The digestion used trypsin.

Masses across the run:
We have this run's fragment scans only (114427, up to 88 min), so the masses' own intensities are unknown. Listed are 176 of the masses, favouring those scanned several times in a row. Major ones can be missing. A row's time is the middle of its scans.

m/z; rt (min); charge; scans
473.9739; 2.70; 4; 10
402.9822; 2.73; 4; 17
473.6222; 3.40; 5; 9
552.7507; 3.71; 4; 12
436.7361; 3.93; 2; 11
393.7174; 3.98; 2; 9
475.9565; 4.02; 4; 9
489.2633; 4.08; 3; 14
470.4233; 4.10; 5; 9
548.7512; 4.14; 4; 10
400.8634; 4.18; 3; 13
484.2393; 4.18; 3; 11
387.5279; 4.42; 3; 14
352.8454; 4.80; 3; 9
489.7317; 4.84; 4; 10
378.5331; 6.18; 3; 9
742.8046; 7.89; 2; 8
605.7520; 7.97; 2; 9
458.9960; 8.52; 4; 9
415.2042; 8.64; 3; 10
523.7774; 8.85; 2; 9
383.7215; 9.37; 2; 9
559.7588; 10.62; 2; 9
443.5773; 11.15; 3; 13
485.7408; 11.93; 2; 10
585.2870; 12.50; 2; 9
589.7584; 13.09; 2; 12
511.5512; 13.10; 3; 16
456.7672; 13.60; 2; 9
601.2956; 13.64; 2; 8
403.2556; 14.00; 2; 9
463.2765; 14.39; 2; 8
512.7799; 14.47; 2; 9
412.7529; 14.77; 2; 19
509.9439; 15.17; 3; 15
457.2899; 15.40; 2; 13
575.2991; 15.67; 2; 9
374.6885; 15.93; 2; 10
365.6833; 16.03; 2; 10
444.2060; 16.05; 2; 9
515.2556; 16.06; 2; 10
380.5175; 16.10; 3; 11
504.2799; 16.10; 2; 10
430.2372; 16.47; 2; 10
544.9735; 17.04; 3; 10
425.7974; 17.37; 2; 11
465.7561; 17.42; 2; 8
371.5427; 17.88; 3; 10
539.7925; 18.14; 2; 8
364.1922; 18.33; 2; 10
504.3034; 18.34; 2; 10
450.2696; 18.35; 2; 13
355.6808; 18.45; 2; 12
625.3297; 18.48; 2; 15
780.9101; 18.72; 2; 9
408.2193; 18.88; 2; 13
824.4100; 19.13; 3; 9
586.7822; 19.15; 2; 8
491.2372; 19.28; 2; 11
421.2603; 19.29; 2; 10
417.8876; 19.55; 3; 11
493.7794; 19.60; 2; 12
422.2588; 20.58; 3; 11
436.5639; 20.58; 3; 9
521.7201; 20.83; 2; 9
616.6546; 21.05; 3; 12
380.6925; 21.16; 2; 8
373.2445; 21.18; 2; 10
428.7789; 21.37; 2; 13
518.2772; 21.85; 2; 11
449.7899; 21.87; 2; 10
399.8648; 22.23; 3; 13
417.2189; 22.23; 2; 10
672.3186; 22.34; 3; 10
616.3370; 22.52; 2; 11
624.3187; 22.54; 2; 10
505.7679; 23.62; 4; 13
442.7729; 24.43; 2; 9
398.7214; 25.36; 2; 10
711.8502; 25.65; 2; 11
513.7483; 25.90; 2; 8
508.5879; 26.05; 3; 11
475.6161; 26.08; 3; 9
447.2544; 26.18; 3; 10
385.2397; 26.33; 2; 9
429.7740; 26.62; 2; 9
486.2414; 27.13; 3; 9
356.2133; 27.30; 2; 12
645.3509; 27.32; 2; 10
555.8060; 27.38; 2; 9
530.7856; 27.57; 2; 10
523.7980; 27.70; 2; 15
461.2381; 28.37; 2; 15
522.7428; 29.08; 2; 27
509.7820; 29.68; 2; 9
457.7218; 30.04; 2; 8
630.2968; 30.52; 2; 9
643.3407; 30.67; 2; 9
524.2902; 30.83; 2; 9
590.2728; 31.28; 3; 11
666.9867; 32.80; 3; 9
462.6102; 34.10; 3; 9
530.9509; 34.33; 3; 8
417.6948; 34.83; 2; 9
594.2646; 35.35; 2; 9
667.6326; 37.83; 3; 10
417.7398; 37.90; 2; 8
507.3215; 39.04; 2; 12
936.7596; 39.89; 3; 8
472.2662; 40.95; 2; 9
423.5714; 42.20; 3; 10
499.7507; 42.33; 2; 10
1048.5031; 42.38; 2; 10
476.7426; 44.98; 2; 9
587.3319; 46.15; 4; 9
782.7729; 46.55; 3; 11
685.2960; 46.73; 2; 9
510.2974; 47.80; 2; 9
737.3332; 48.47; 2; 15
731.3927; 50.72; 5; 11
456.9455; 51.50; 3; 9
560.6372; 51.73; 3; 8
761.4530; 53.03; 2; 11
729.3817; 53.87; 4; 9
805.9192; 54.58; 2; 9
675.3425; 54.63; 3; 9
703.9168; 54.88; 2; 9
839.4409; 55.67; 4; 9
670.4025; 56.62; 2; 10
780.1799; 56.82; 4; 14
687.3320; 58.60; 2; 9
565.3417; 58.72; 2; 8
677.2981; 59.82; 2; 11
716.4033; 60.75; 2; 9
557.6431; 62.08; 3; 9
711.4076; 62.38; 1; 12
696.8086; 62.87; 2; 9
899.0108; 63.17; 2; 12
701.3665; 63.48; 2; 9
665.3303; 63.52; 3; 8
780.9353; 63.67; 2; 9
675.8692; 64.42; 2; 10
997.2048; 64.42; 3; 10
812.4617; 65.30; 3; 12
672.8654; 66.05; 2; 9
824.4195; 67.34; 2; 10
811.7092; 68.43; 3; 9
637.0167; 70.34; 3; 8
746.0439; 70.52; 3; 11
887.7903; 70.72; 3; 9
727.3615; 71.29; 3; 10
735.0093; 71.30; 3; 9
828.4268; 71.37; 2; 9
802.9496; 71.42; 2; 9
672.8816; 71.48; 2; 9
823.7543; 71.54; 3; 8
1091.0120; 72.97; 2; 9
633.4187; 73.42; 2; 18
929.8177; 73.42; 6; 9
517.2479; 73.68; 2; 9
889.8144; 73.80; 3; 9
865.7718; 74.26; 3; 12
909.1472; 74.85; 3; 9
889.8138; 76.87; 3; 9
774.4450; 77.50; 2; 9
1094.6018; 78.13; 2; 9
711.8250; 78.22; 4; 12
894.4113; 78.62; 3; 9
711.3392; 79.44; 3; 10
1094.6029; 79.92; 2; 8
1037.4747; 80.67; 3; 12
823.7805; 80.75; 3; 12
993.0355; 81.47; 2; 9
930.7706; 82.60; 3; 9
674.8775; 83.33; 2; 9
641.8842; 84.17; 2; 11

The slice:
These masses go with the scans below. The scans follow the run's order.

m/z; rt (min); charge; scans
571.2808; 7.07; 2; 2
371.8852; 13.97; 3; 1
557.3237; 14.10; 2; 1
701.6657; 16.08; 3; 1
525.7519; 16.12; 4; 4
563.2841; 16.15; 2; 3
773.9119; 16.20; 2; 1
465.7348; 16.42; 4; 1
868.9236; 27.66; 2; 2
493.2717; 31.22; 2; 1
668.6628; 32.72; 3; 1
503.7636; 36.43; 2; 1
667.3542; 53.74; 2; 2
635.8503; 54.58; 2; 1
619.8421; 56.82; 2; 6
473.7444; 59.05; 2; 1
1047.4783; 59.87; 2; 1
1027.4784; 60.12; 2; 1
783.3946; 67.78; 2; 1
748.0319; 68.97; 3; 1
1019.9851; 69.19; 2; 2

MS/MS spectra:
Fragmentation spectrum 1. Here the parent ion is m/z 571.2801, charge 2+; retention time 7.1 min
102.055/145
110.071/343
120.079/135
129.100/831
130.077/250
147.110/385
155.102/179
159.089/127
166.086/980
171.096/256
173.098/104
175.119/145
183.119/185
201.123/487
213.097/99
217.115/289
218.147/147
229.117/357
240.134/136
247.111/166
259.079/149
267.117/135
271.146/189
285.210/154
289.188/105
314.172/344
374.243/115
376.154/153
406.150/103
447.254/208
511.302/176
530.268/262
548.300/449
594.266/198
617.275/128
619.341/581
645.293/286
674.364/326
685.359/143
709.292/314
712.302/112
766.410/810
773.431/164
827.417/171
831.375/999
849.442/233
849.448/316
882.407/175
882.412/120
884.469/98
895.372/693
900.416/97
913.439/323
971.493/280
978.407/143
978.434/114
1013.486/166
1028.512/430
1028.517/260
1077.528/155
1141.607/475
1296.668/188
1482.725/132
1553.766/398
Top candidate: VEM(+15.99)FATSAAAK
ID confidence: secure, 99%
Other possibilities: none in contention
Labelled peaks: 102.06 [imm(E)] | 120.08 [imm(F)] | 129.10 [y(1)-18] | 147.11 [y(1)] | 201.12 [a(2)] | 218.15 [y(2)] | 229.12 [b(2)] | 289.19 [y(3)] | 376.15 [b(3)] | 447.25 [y(5)] | 548.30 [y(6)] | 594.27 [b(5)] | 619.34 [y(7)] | 766.41 [y(8)] | 849.44 [y(9)-64] | 913.44 [y(9)]

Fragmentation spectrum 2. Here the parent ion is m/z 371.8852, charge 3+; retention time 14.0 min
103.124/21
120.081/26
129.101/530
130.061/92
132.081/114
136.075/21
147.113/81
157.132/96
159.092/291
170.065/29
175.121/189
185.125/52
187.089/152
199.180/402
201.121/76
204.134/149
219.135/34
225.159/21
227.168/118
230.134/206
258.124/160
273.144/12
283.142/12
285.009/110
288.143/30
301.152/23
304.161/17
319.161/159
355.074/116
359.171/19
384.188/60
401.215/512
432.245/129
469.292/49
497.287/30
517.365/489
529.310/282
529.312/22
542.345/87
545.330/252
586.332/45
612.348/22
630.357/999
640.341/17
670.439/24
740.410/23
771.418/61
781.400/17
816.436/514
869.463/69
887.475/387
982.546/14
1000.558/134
Top candidate: LLAWTKPER
ID confidence: secure, 99%
Other possibilities: none in contention
Labelled peaks: 159.09 [imm(W)] | 175.12 [y(1)] | 199.18 [a(2)] | 258.12 [internal-AW] | 304.16 [y(2)] | 359.17 [internal-AWT] | 384.19 [y(3)-17] | 401.22 [y(3)] | 529.31 [y(4)] | 612.35 [y(5)-18] | 630.36 [y(5)] | 816.44 [y(6)] | 869.46 [y(7)-18] | 887.48 [y(7)] | 982.55 [y(8)-18] | 1000.56 [y(8)]

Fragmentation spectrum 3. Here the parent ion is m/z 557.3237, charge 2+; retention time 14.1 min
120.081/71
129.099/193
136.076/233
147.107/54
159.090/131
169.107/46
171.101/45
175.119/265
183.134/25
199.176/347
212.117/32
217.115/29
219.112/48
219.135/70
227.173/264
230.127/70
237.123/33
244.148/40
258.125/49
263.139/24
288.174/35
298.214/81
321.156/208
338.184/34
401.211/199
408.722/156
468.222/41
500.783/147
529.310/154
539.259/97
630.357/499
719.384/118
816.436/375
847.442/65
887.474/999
Same neutral mass as scan 2, at another charge and at about the same time. Shared peaks include that scan's y(1), y(3), y(4), y(5), y(6) and y(7).
Top candidate: LLAWTKPER
ID confidence: secure, 99%
Other possibilities: none in contention
Labelled peaks: 159.09 [imm(W)] | 175.12 [y(1)] | 227.17 [b(2)] | 230.13 [internal-AW-28] | 258.13 [internal-AW] | 298.21 [b(3)] | 401.21 [y(3)] | 408.72 [y(6)^2] | 500.78 [y(8)^2] | 529.31 [y(4)] | 630.36 [y(5)] | 816.44 [y(6)] | 887.47 [y(7)]

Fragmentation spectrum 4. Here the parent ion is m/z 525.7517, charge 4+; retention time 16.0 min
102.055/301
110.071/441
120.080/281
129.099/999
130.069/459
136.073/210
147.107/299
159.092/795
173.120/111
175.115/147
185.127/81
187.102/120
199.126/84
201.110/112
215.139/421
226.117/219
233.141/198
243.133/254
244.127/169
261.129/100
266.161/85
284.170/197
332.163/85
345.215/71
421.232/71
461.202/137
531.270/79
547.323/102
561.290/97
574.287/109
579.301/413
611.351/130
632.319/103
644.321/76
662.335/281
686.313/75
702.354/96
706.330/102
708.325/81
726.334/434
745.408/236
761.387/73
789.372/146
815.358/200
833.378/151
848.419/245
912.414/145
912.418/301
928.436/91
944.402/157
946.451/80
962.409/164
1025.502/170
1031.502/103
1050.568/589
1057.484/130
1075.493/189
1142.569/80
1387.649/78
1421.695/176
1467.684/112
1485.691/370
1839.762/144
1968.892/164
Top candidate: IEEDKPYAELWM(+15.99)GTHHK
ID confidence: secure, 99%
Other possibilities: none in contention
Labelled peaks: 102.06 [imm(E)] | 110.07 [imm(H)] | 136.07 [imm(Y)] | 159.09 [imm(W)] | 215.14 [a(2)] | 243.13 [b(2)] | 266.16 [y(2)-18] | 284.17 [y(2)] | 421.23 [y(3)] | 461.20 [internal-PYAE] | 561.29 [y(5)-18] | 574.29 [internal-PYAEL] | 579.30 [y(5)] | 662.34 [y(6)-64] | 686.31 [y(11)-17^2] | 708.33 [y(6)-18] | 726.33 [y(6)] | 848.42 [y(7)-64] | 912.41 [y(7)] | 928.44 [b(8)-18] | 946.45 [b(8)] | 1025.50 [y(8)] | 1057.48 [b(9)-18] | 1075.49 [b(9)] | 1421.70 [y(12)-64] | 1467.68 [y(12)-18] | 1485.69 [y(12)] | 1968.89 [y(16)-18]

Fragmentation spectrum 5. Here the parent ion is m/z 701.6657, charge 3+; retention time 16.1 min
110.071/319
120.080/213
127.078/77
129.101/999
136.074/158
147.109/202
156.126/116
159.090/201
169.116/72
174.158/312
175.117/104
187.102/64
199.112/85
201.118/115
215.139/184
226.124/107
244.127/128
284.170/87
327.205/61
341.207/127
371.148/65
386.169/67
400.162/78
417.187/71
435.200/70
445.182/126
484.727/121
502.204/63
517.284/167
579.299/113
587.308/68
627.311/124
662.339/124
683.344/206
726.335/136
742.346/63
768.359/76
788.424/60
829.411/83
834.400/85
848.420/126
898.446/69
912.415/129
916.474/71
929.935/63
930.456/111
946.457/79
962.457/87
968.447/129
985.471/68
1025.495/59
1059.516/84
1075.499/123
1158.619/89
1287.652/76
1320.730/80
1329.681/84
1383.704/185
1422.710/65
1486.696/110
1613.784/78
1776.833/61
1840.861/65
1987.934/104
Top candidate: IEEDKPYAELWM(+15.99)GTHHK isolated at M+3
ID confidence: probable, 90%
Other possibilities: none in contention
Labelled peaks: 110.07 [imm(H)] | 129.10 [y(1)-18] | 136.07 [imm(Y)] | 159.09 [imm(W)] | 215.14 [a(2)] | 284.17 [y(2)] | 579.30 [y(5)] | 662.34 [y(6)-64] | 726.34 [y(6)] | 848.42 [y(7)-64] | 912.42 [y(7)] | 946.46 [b(8)] | 968.45 [b(16)-18^2] | 1025.50 [y(8)] | 1075.50 [b(9)] | 1613.78 [y(13)]

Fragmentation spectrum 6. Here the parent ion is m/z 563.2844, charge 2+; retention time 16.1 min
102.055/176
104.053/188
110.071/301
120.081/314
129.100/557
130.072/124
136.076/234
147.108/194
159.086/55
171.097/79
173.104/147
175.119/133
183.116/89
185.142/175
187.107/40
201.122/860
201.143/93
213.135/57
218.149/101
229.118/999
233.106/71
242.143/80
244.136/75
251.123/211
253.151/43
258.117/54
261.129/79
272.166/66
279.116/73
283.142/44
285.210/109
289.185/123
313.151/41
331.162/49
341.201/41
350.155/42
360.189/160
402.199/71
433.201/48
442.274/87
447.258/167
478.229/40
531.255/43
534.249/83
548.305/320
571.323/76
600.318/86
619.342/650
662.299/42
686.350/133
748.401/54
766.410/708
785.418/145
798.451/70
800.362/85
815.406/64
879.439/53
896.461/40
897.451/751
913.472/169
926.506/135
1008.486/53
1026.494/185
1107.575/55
Compared with scan 1, this peptide measures about 15.99 Da lighter. Recurring here: that scan's b(2), y(2), y(3), y(5), y(6), y(7) and y(8). Shifted by that mass: that scan's y(9) to 897.45.
Top candidate: VEMFATSAAAK
ID confidence: secure, 99%
Other possibilities: none in contention
Labelled peaks: 102.06 [imm(E)] | 104.05 [imm(M)] | 120.08 [imm(F)] | 201.12 [a(2)] | 218.15 [y(2)] | 229.12 [b(2)] | 251.12 [internal-MF-28] | 279.12 [internal-MF] | 289.19 [y(3)] | 331.16 [internal-ATSA] | 350.16 [internal-MFA] | 447.26 [y(5)] | 548.31 [y(6)] | 619.34 [y(7)] | 748.40 [y(8)-18] | 766.41 [y(8)] | 879.44 [y(9)-18] | 897.45 [y(9)] | 1008.49 [y(10)-18] | 1026.49 [y(10)]

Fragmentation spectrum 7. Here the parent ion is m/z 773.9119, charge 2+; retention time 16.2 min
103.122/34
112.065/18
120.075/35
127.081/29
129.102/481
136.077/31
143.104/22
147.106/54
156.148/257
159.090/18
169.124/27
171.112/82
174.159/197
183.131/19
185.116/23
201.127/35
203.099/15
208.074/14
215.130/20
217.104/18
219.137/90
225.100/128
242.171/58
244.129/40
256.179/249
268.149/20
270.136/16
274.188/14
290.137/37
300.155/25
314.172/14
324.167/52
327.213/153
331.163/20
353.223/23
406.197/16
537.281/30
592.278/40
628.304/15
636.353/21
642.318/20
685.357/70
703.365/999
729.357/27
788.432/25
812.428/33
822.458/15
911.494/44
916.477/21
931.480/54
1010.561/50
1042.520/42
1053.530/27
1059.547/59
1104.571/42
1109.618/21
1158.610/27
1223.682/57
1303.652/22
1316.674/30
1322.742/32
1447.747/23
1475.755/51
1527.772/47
Top candidate: SHVNVVVIGHVDSGK
ID confidence: probable, 85%
Other possibilities: none in contention
Labelled peaks: 129.10 [y(1)-18] | 225.10 [b(2)] | 324.17 [b(3)] | 406.20 [y(4)] | 537.28 [b(5)] | 636.35 [b(6)] | 642.32 [y(6)] | 812.43 [y(8)] | 911.49 [y(9)] | 1010.56 [y(10)] | 1109.62 [y(11)] | 1223.68 [y(12)] | 1322.74 [y(13)]

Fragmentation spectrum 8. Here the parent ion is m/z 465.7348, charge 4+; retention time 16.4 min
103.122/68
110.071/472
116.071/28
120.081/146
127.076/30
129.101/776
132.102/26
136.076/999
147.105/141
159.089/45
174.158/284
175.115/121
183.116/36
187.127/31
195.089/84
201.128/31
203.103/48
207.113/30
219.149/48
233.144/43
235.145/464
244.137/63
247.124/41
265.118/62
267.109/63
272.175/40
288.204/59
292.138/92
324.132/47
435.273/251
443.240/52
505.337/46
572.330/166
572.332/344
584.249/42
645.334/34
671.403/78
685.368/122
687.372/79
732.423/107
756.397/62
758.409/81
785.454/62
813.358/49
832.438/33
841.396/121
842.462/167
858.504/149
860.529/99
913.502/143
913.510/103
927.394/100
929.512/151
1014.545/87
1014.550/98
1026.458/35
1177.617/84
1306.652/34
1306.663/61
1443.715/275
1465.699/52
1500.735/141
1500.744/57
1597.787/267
Top candidate: VYPGHEYTAGNVHFIR
ID confidence: secure, 99%
Other possibilities: none in contention
Labelled peaks: 110.07 [imm(H)] | 120.08 [imm(F)] | 136.08 [imm(Y)] | 195.09 [internal-GH] | 235.15 [a(2)] | 265.12 [internal-YT] | 267.11 [internal-HE] | 288.20 [y(2)] | 292.14 [internal-PGH] | 324.13 [internal-GHE] | 435.27 [y(3)] | 572.33 [y(4)] | 584.25 [internal-PGHEY] | 671.40 [y(5)] | 785.45 [y(6)] | 842.46 [y(7)] | 913.50 [y(8)] | 1014.55 [y(9)] | 1177.62 [y(10)] | 1306.65 [y(11)] | 1443.72 [y(12)] | 1500.74 [y(13)] | 1597.79 [y(14)]

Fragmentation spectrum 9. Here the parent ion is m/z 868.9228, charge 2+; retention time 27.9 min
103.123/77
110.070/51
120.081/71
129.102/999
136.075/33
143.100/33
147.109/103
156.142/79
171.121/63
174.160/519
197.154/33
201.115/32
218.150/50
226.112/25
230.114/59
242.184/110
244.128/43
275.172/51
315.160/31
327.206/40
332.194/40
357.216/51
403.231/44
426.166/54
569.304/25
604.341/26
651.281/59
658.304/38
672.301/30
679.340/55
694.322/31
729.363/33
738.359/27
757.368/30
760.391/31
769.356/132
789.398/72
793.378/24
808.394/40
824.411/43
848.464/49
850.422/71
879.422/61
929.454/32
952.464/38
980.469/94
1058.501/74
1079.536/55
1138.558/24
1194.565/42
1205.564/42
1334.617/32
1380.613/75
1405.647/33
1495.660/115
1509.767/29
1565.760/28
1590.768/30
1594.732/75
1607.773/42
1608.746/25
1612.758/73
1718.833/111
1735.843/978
Top candidate: KLS(+27.99)GEDVTAEFEANAK
ID confidence: probable, 90%
Other possibilities: none in contention
Labelled peaks: 120.08 [imm(F)] | 129.10 [y(1)-18] | 218.15 [y(2)] | 242.18 [b(2)] | 315.16 [y(3)-17] | 332.19 [y(3)] | 357.22 [b(3)] | 403.23 [y(4)] | 658.30 [b(6)] | 679.34 [y(6)] | 694.32 [b(13)-18^2] | 757.37 [b(7)] | 808.39 [y(7)] | 879.42 [y(8)] | 929.45 [b(9)] | 980.47 [y(9)] | 1058.50 [b(10)] | 1079.54 [y(10)] | 1194.57 [y(11)] | 1205.56 [b(11)] | 1334.62 [b(12)] | 1380.61 [y(13)] | 1405.65 [b(13)] | 1495.66 [y(14)] | 1608.75 [y(15)]

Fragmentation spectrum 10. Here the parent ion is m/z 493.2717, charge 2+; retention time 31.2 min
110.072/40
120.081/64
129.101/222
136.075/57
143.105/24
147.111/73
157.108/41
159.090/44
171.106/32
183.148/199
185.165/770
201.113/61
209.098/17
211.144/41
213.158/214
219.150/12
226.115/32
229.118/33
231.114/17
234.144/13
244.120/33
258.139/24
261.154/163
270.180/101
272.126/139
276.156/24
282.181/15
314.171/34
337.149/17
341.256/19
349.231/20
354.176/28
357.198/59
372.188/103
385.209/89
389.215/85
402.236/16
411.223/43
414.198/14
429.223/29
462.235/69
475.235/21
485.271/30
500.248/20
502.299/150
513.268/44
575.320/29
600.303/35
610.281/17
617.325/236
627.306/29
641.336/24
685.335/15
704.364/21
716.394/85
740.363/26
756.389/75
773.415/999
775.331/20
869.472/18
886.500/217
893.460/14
Top candidate: PIAEIWEK
ID confidence: probable, 85%
Other possibilities: none in contention
Labelled peaks: 129.10 [y(1)-18] | 147.11 [y(1)] | 159.09 [imm(W)] | 183.15 [a(2)] | 211.14 [b(2)] | 276.16 [y(2)] | 282.18 [b(3)] | 411.22 [b(4)] | 462.24 [y(3)] | 575.32 [y(4)] | 704.36 [y(5)]

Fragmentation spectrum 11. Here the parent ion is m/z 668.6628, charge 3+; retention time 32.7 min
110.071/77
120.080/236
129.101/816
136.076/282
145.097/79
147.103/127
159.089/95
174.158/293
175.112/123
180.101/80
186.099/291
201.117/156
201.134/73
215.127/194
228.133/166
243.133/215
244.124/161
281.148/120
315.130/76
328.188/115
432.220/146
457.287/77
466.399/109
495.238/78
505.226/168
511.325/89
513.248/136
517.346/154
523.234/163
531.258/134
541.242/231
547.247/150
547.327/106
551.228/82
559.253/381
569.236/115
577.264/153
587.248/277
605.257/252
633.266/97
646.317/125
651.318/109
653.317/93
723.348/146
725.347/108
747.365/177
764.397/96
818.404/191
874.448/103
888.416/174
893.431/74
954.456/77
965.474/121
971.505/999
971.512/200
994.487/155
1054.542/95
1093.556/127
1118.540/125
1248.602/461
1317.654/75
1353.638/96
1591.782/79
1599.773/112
Top candidate: ANEEIDVLM(+15.99)PGYTHLQR isolated at M+2
ID confidence: uncertain, 55%
Other possibilities: none in contention
Labelled peaks: 110.07 [imm(H)] | 136.08 [imm(Y)] | 315.13 [b(3)] | 874.45 [y(7)] | 971.51 [y(8)] | 1054.54 [y(9)-64] | 1118.54 [y(9)]

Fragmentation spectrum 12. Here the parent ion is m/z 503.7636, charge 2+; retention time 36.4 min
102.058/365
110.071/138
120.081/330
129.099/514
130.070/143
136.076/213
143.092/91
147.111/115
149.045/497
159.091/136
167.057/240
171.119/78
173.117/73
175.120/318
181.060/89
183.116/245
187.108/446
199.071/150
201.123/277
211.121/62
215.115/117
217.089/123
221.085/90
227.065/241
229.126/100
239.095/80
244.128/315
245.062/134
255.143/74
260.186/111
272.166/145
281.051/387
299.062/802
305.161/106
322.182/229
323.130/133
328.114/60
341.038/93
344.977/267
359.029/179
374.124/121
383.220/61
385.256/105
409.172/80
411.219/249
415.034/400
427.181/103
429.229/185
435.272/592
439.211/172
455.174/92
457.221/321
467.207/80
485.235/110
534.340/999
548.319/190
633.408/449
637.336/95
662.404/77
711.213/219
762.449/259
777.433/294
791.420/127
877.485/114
Top candidate: EDEVVLFR
ID confidence: secure, 99%
Other possibilities: none in contention
Labelled peaks: 120.08 [imm(F)] | 175.12 [y(1)] | 227.07 [b(2)-18] | 305.16 [y(2)-17] | 322.18 [y(2)] | 374.12 [b(3)] | 435.27 [y(3)] | 455.17 [b(4)-18] | 534.34 [y(4)] | 633.41 [y(5)] | 762.45 [y(6)] | 877.49 [y(7)]

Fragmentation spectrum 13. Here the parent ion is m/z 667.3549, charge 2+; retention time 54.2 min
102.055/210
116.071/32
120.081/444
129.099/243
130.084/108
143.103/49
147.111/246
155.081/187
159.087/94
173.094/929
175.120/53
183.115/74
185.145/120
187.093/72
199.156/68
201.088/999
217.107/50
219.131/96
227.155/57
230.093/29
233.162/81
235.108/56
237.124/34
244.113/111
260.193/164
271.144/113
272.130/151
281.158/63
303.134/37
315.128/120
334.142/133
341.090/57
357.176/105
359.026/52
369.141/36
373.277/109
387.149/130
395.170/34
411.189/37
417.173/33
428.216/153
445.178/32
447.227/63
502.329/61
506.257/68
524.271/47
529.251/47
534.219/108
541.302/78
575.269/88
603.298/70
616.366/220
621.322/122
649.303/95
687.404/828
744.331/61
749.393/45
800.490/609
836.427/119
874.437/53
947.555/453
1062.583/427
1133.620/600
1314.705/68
Top candidate: AEADFLANELLK
ID confidence: secure, 99%
Other possibilities: none in contention
Labelled peaks: 102.06 [imm(E)] | 120.08 [imm(F)] | 130.08 [y(1)-17] | 147.11 [y(1)] | 173.09 [a(2)] | 201.09 [b(2)] | 260.19 [y(2)] | 315.13 [internal-ANE] | 334.14 [internal-ADF] | 357.18 [internal-NEL] | 369.14 [b(4)-18] | 373.28 [y(3)] | 387.15 [b(4)] | 428.22 [internal-LANE] | 447.23 [internal-ADFL] | 502.33 [y(4)] | 534.22 [b(5)] | 616.37 [y(5)] | 687.40 [y(6)] | 800.49 [y(7)] | 947.56 [y(8)] | 1062.58 [y(9)] | 1133.62 [y(10)]

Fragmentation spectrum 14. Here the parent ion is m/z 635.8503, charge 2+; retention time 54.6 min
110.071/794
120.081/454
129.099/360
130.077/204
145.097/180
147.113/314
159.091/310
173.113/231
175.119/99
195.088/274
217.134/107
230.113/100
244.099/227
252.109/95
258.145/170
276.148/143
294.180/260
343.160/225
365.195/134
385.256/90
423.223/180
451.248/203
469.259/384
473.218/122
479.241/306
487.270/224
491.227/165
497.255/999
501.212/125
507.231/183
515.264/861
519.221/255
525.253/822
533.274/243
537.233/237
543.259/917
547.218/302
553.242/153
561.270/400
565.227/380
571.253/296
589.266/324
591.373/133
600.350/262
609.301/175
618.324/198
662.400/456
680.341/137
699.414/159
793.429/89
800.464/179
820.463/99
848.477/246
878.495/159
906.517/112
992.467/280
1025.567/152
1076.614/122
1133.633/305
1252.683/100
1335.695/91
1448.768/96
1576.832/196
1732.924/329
Top candidate: HGGILLAWFEK
ID confidence: secure, 99%
Other possibilities: none in contention
Labelled peaks: 110.07 [imm(H)] | 120.08 [imm(F)] | 147.11 [y(1)] | 159.09 [imm(W)] | 195.09 [b(2)] | 252.11 [b(3)] | 258.15 [y(2)-18] | 365.20 [b(4)] | 423.22 [y(3)] | 609.30 [y(4)] | 662.40 [b(7)] | 680.34 [y(5)] | 793.43 [y(6)] | 848.48 [b(8)] | 906.52 [y(7)] | 1076.61 [y(9)] | 1133.63 [y(10)]

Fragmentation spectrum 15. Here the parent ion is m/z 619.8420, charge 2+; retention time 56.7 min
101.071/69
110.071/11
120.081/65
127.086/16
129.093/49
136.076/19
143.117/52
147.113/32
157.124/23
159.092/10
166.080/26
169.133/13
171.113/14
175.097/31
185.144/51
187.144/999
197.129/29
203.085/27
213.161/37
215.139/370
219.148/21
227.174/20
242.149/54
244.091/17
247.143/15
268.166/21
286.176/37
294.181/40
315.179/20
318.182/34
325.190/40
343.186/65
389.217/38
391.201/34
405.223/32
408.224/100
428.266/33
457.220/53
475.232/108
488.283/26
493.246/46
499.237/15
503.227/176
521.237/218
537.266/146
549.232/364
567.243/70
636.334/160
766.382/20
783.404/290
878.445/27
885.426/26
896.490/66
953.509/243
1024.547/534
Top candidate: TLAGLFVENFK
ID confidence: secure, 99%
Other possibilities: none in contention
Labelled peaks: 120.08 [imm(F)] | 143.12 [internal-GL-28] | 147.11 [y(1)] | 171.11 [internal-GL] | 187.14 [a(2)] | 197.13 [b(2)-18] | 215.14 [b(2)] | 219.15 [internal-FV-28] | 242.15 [internal-LAG] | 244.09 [internal-EN] | 247.14 [internal-FV] | 268.17 [b(3)-18] | 286.18 [b(3)] | 294.18 [y(2)] | 318.18 [internal-GLF] | 325.19 [b(4)-18] | 389.22 [internal-AGLF] | 391.20 [y(3)-17] | 408.22 [y(3)] | 537.27 [y(4)] | 636.33 [y(5)] | 766.38 [y(6)-17] | 783.40 [y(6)] | 896.49 [y(7)] | 953.51 [y(8)] | 1024.55 [y(9)]

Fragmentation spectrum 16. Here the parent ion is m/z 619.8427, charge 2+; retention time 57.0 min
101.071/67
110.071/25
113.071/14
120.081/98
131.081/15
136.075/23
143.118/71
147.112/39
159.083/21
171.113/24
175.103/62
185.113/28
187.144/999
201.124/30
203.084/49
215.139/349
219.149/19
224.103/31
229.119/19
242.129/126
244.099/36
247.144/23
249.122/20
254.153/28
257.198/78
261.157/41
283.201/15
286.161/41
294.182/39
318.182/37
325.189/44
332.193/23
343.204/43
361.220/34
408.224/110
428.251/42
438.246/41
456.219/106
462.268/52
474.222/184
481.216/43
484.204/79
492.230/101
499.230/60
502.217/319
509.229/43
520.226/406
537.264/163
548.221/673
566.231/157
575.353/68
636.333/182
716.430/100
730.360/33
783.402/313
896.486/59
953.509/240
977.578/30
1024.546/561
Same precursor as scan 15 and at about the same time. Recurring here: scan 15's y(2), y(3), y(4), y(5), y(6), y(7), y(8) and y(9).
Top candidate: TLAGLFVENFK
ID confidence: secure, 99%
Other possibilities: none in contention
Labelled peaks: 120.08 [imm(F)] | 143.12 [internal-GL-28] | 147.11 [y(1)] | 171.11 [internal-GL] | 187.14 [a(2)] | 201.12 [internal-VE-28] | 215.14 [b(2)] | 219.15 [internal-FV-28] | 229.12 [internal-VE] | 247.14 [internal-FV] | 261.16 [internal-LF] | 294.18 [y(2)] | 318.18 [internal-GLF] | 325.19 [b(4)-18] | 408.22 [y(3)] | 537.26 [y(4)] | 636.33 [y(5)] | 783.40 [y(6)] | 896.49 [y(7)] | 953.51 [y(8)] | 1024.55 [y(9)]

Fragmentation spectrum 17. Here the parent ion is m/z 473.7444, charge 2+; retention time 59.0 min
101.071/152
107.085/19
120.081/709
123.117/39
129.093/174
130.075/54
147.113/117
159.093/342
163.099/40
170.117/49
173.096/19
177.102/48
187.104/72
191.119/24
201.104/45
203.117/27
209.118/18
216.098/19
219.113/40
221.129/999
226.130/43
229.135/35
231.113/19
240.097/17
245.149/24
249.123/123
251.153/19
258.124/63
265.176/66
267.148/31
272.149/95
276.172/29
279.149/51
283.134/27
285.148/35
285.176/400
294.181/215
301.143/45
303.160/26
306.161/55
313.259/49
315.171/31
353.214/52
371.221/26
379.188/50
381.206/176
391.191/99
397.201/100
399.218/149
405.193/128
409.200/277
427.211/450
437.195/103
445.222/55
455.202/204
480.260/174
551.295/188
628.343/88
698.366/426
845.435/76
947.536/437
Top candidate: TFFAWFK
ID confidence: secure, 99%
Other possibilities: none in contention
Labelled peaks: 120.08 [imm(F)] | 147.11 [y(1)] | 159.09 [imm(W)] | 191.12 [internal-FA-28] | 219.11 [internal-FA] | 221.13 [a(2)] | 231.11 [b(2)-18] | 249.12 [b(2)] | 258.12 [internal-AW] | 276.17 [y(2)-18] | 294.18 [y(2)] | 405.19 [internal-FAW] | 480.26 [y(3)] | 551.30 [y(4)] | 698.37 [y(5)] | 845.44 [y(6)]

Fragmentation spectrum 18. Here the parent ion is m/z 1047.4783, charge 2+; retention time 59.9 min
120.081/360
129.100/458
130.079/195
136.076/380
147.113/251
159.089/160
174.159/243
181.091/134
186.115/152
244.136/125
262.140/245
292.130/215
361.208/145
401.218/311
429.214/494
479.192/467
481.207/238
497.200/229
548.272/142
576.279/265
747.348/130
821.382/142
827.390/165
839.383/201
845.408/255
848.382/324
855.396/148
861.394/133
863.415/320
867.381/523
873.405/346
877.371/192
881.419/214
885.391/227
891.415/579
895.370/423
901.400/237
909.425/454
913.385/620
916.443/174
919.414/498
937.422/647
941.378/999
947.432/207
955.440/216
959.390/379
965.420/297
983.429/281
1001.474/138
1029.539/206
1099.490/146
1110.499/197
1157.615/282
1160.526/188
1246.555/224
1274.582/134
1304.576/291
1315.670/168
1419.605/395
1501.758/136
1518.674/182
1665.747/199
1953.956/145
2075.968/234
Top candidate: (-17.03)-QGFLFVDGHDFTQEEVDK
ID confidence: secure, 99%
Other possibilities: none in contention
Labelled peaks: 120.08 [imm(F)] | 147.11 [y(1)] | 262.14 [y(2)] | 361.21 [y(3)] | 401.22 [a(4)] | 429.21 [b(4)] | 576.28 [b(5)] | 747.35 [y(6)] | 867.38 [b(15)^2] | 965.42 [b(17)-18^2] | 1099.49 [b(10)] | 1110.50 [y(9)] | 1246.56 [b(11)] | 1304.58 [y(11)] | 1419.61 [y(12)] | 1518.67 [y(13)] | 1665.75 [y(14)]

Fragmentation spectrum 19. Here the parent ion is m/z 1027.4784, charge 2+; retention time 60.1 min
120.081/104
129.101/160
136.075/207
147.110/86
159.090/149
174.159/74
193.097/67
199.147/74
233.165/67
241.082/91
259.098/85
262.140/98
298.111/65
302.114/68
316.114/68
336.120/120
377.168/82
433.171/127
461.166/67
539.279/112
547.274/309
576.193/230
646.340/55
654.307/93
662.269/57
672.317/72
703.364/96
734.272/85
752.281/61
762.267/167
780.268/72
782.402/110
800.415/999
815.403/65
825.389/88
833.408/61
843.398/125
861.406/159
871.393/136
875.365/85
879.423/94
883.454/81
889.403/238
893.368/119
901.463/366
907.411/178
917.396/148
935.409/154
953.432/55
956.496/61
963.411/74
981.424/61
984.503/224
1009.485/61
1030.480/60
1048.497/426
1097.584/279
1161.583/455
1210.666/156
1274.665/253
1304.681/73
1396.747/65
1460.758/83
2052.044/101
Top candidate: EEGYDWLIM(+15.99)TPGVGLDDK
ID confidence: secure, 99%
Other possibilities: none in contention
Labelled peaks: 129.10 [y(1)-18] | 136.08 [imm(Y)] | 159.09 [imm(W)] | 241.08 [b(2)-18] | 262.14 [y(2)] | 302.11 [internal-DW] | 316.11 [b(3)] | 336.12 [internal-GYD] | 377.17 [y(3)] | 461.17 [b(4)-18] | 539.28 [internal-PGVGLD] | 547.27 [y(5)] | 576.19 [b(5)-18] | 646.34 [y(6)] | 703.36 [y(7)] | 762.27 [b(6)-18] | 782.40 [y(8)-18] | 800.42 [y(8)] | 861.41 [y(15)-17^2] | 875.37 [b(7)-18] | 883.45 [y(9)-18] | 893.37 [b(7)] | 901.46 [y(9)] | 984.50 [y(10)-64] | 1030.48 [y(10)-18] | 1048.50 [y(10)] | 1097.58 [y(11)-64] | 1161.58 [y(11)] | 1210.67 [y(12)-64] | 1274.67 [y(12)] | 1396.75 [y(13)-64] | 1460.76 [y(13)]

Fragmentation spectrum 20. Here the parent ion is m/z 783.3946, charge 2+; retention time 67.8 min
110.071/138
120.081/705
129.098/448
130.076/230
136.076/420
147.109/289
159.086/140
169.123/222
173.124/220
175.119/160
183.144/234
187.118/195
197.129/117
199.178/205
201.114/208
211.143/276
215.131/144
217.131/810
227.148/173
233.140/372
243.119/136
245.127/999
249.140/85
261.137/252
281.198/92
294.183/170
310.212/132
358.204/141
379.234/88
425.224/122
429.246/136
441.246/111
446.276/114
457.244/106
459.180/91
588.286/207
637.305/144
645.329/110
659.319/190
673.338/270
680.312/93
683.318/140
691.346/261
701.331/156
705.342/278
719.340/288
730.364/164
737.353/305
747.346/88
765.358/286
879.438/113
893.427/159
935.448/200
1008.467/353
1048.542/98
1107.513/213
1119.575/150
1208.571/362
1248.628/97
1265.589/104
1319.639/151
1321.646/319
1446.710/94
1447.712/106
Top candidate: PFITVDYAAYMFK
ID confidence: probable, 90%
Other possibilities: none in contention
Labelled peaks: 120.08 [imm(F)] | 136.08 [imm(Y)] | 217.13 [a(2)] | 245.13 [b(2)] | 294.18 [y(2)] | 425.22 [y(3)] | 441.25 [b(4)-18] | 588.29 [y(4)] | 659.32 [y(5)] | 730.36 [y(6)] | 893.43 [y(7)] | 1008.47 [y(8)] | 1107.51 [y(9)] | 1208.57 [y(10)] | 1321.65 [y(11)]

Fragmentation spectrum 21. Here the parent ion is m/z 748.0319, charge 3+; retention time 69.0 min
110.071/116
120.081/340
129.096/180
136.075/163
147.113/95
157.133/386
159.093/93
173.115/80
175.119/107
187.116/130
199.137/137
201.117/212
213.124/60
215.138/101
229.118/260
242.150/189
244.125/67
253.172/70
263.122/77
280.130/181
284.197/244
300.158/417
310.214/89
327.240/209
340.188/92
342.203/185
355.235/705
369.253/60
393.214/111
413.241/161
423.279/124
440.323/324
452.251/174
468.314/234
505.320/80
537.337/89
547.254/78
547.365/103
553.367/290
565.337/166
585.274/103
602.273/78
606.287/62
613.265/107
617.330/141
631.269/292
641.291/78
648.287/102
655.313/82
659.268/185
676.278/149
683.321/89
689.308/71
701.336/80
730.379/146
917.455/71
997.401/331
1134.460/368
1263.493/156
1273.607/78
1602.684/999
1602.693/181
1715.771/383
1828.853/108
Top candidate: AIDLLLPELEHGMFDENER isolated at M+1
ID confidence: secure, 99%
Other possibilities: none in contention
Labelled peaks: 110.07 [imm(H)] | 120.08 [imm(F)] | 157.13 [a(2)] | 175.12 [y(1)] | 300.16 [b(3)] | 340.19 [internal-LPE] | 342.20 [internal-IDL] | 413.24 [b(4)] | 547.25 [y(4)] | 606.29 [internal-PELEH] | 997.40 [y(8)] | 1134.46 [y(9)] | 1263.49 [y(10)] | 1602.68 [y(13)] | 1715.77 [y(14)] | 1828.85 [y(15)]

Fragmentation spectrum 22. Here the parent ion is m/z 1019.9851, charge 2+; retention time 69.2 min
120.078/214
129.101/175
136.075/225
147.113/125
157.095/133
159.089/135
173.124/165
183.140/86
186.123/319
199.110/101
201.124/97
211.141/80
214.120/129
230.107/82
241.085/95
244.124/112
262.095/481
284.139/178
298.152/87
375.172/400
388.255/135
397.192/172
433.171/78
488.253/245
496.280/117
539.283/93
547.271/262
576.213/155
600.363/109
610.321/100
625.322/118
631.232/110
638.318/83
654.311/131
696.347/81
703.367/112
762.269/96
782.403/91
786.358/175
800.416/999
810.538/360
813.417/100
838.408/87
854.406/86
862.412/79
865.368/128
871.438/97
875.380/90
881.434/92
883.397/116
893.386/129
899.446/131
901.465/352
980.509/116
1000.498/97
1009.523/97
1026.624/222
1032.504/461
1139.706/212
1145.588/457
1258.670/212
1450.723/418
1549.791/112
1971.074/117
Top candidate: EEGYDWLIMTPGVGLDDK isolated at M+1
ID confidence: probable, 90%
Other possibilities: none in contention
Labelled peaks: 129.10 [y(1)-18] | 136.08 [imm(Y)] | 147.11 [y(1)] | 159.09 [imm(W)] | 214.12 [internal-GVG] | 241.09 [b(2)-18] | 539.28 [internal-PGVGLD] | 547.27 [y(5)] | 703.37 [y(7)] | 762.27 [b(6)-18] | 782.40 [y(8)-18] | 800.42 [y(8)] | 881.43 [y(16)-18^2] | 901.47 [y(9)] | 1032.50 [y(10)] | 1145.59 [y(11)] | 1258.67 [y(12)]

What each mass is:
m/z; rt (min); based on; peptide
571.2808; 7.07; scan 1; VEM(+15.99)FATSAAAK
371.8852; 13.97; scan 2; LLAWTKPER
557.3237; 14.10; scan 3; LLAWTKPER
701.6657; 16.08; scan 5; IEEDKPYAELWM(+15.99)GTHHK isolated at M+3
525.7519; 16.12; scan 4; IEEDKPYAELWM(+15.99)GTHHK
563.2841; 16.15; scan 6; VEMFATSAAAK
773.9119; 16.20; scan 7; SHVNVVVIGHVDSGK
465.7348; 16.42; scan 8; VYPGHEYTAGNVHFIR
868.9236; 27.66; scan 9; KLS(+27.99)GEDVTAEFEANAK
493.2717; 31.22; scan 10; PIAEIWEK
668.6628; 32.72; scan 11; ANEEIDVLM(+15.99)PGYTHLQR isolated at M+2 (uncertain)
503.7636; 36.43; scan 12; EDEVVLFR
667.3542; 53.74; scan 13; AEADFLANELLK
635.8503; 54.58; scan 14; HGGILLAWFEK
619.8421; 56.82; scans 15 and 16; TLAGLFVENFK
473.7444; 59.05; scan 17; TFFAWFK
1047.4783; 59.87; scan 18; (-17.03)-QGFLFVDGHDFTQEEVDK
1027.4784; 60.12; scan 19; EEGYDWLIM(+15.99)TPGVGLDDK
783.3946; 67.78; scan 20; PFITVDYAAYMFK
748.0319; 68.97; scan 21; AIDLLLPELEHGMFDENER isolated at M+1
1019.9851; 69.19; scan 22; EEGYDWLIMTPGVGLDDK isolated at M+1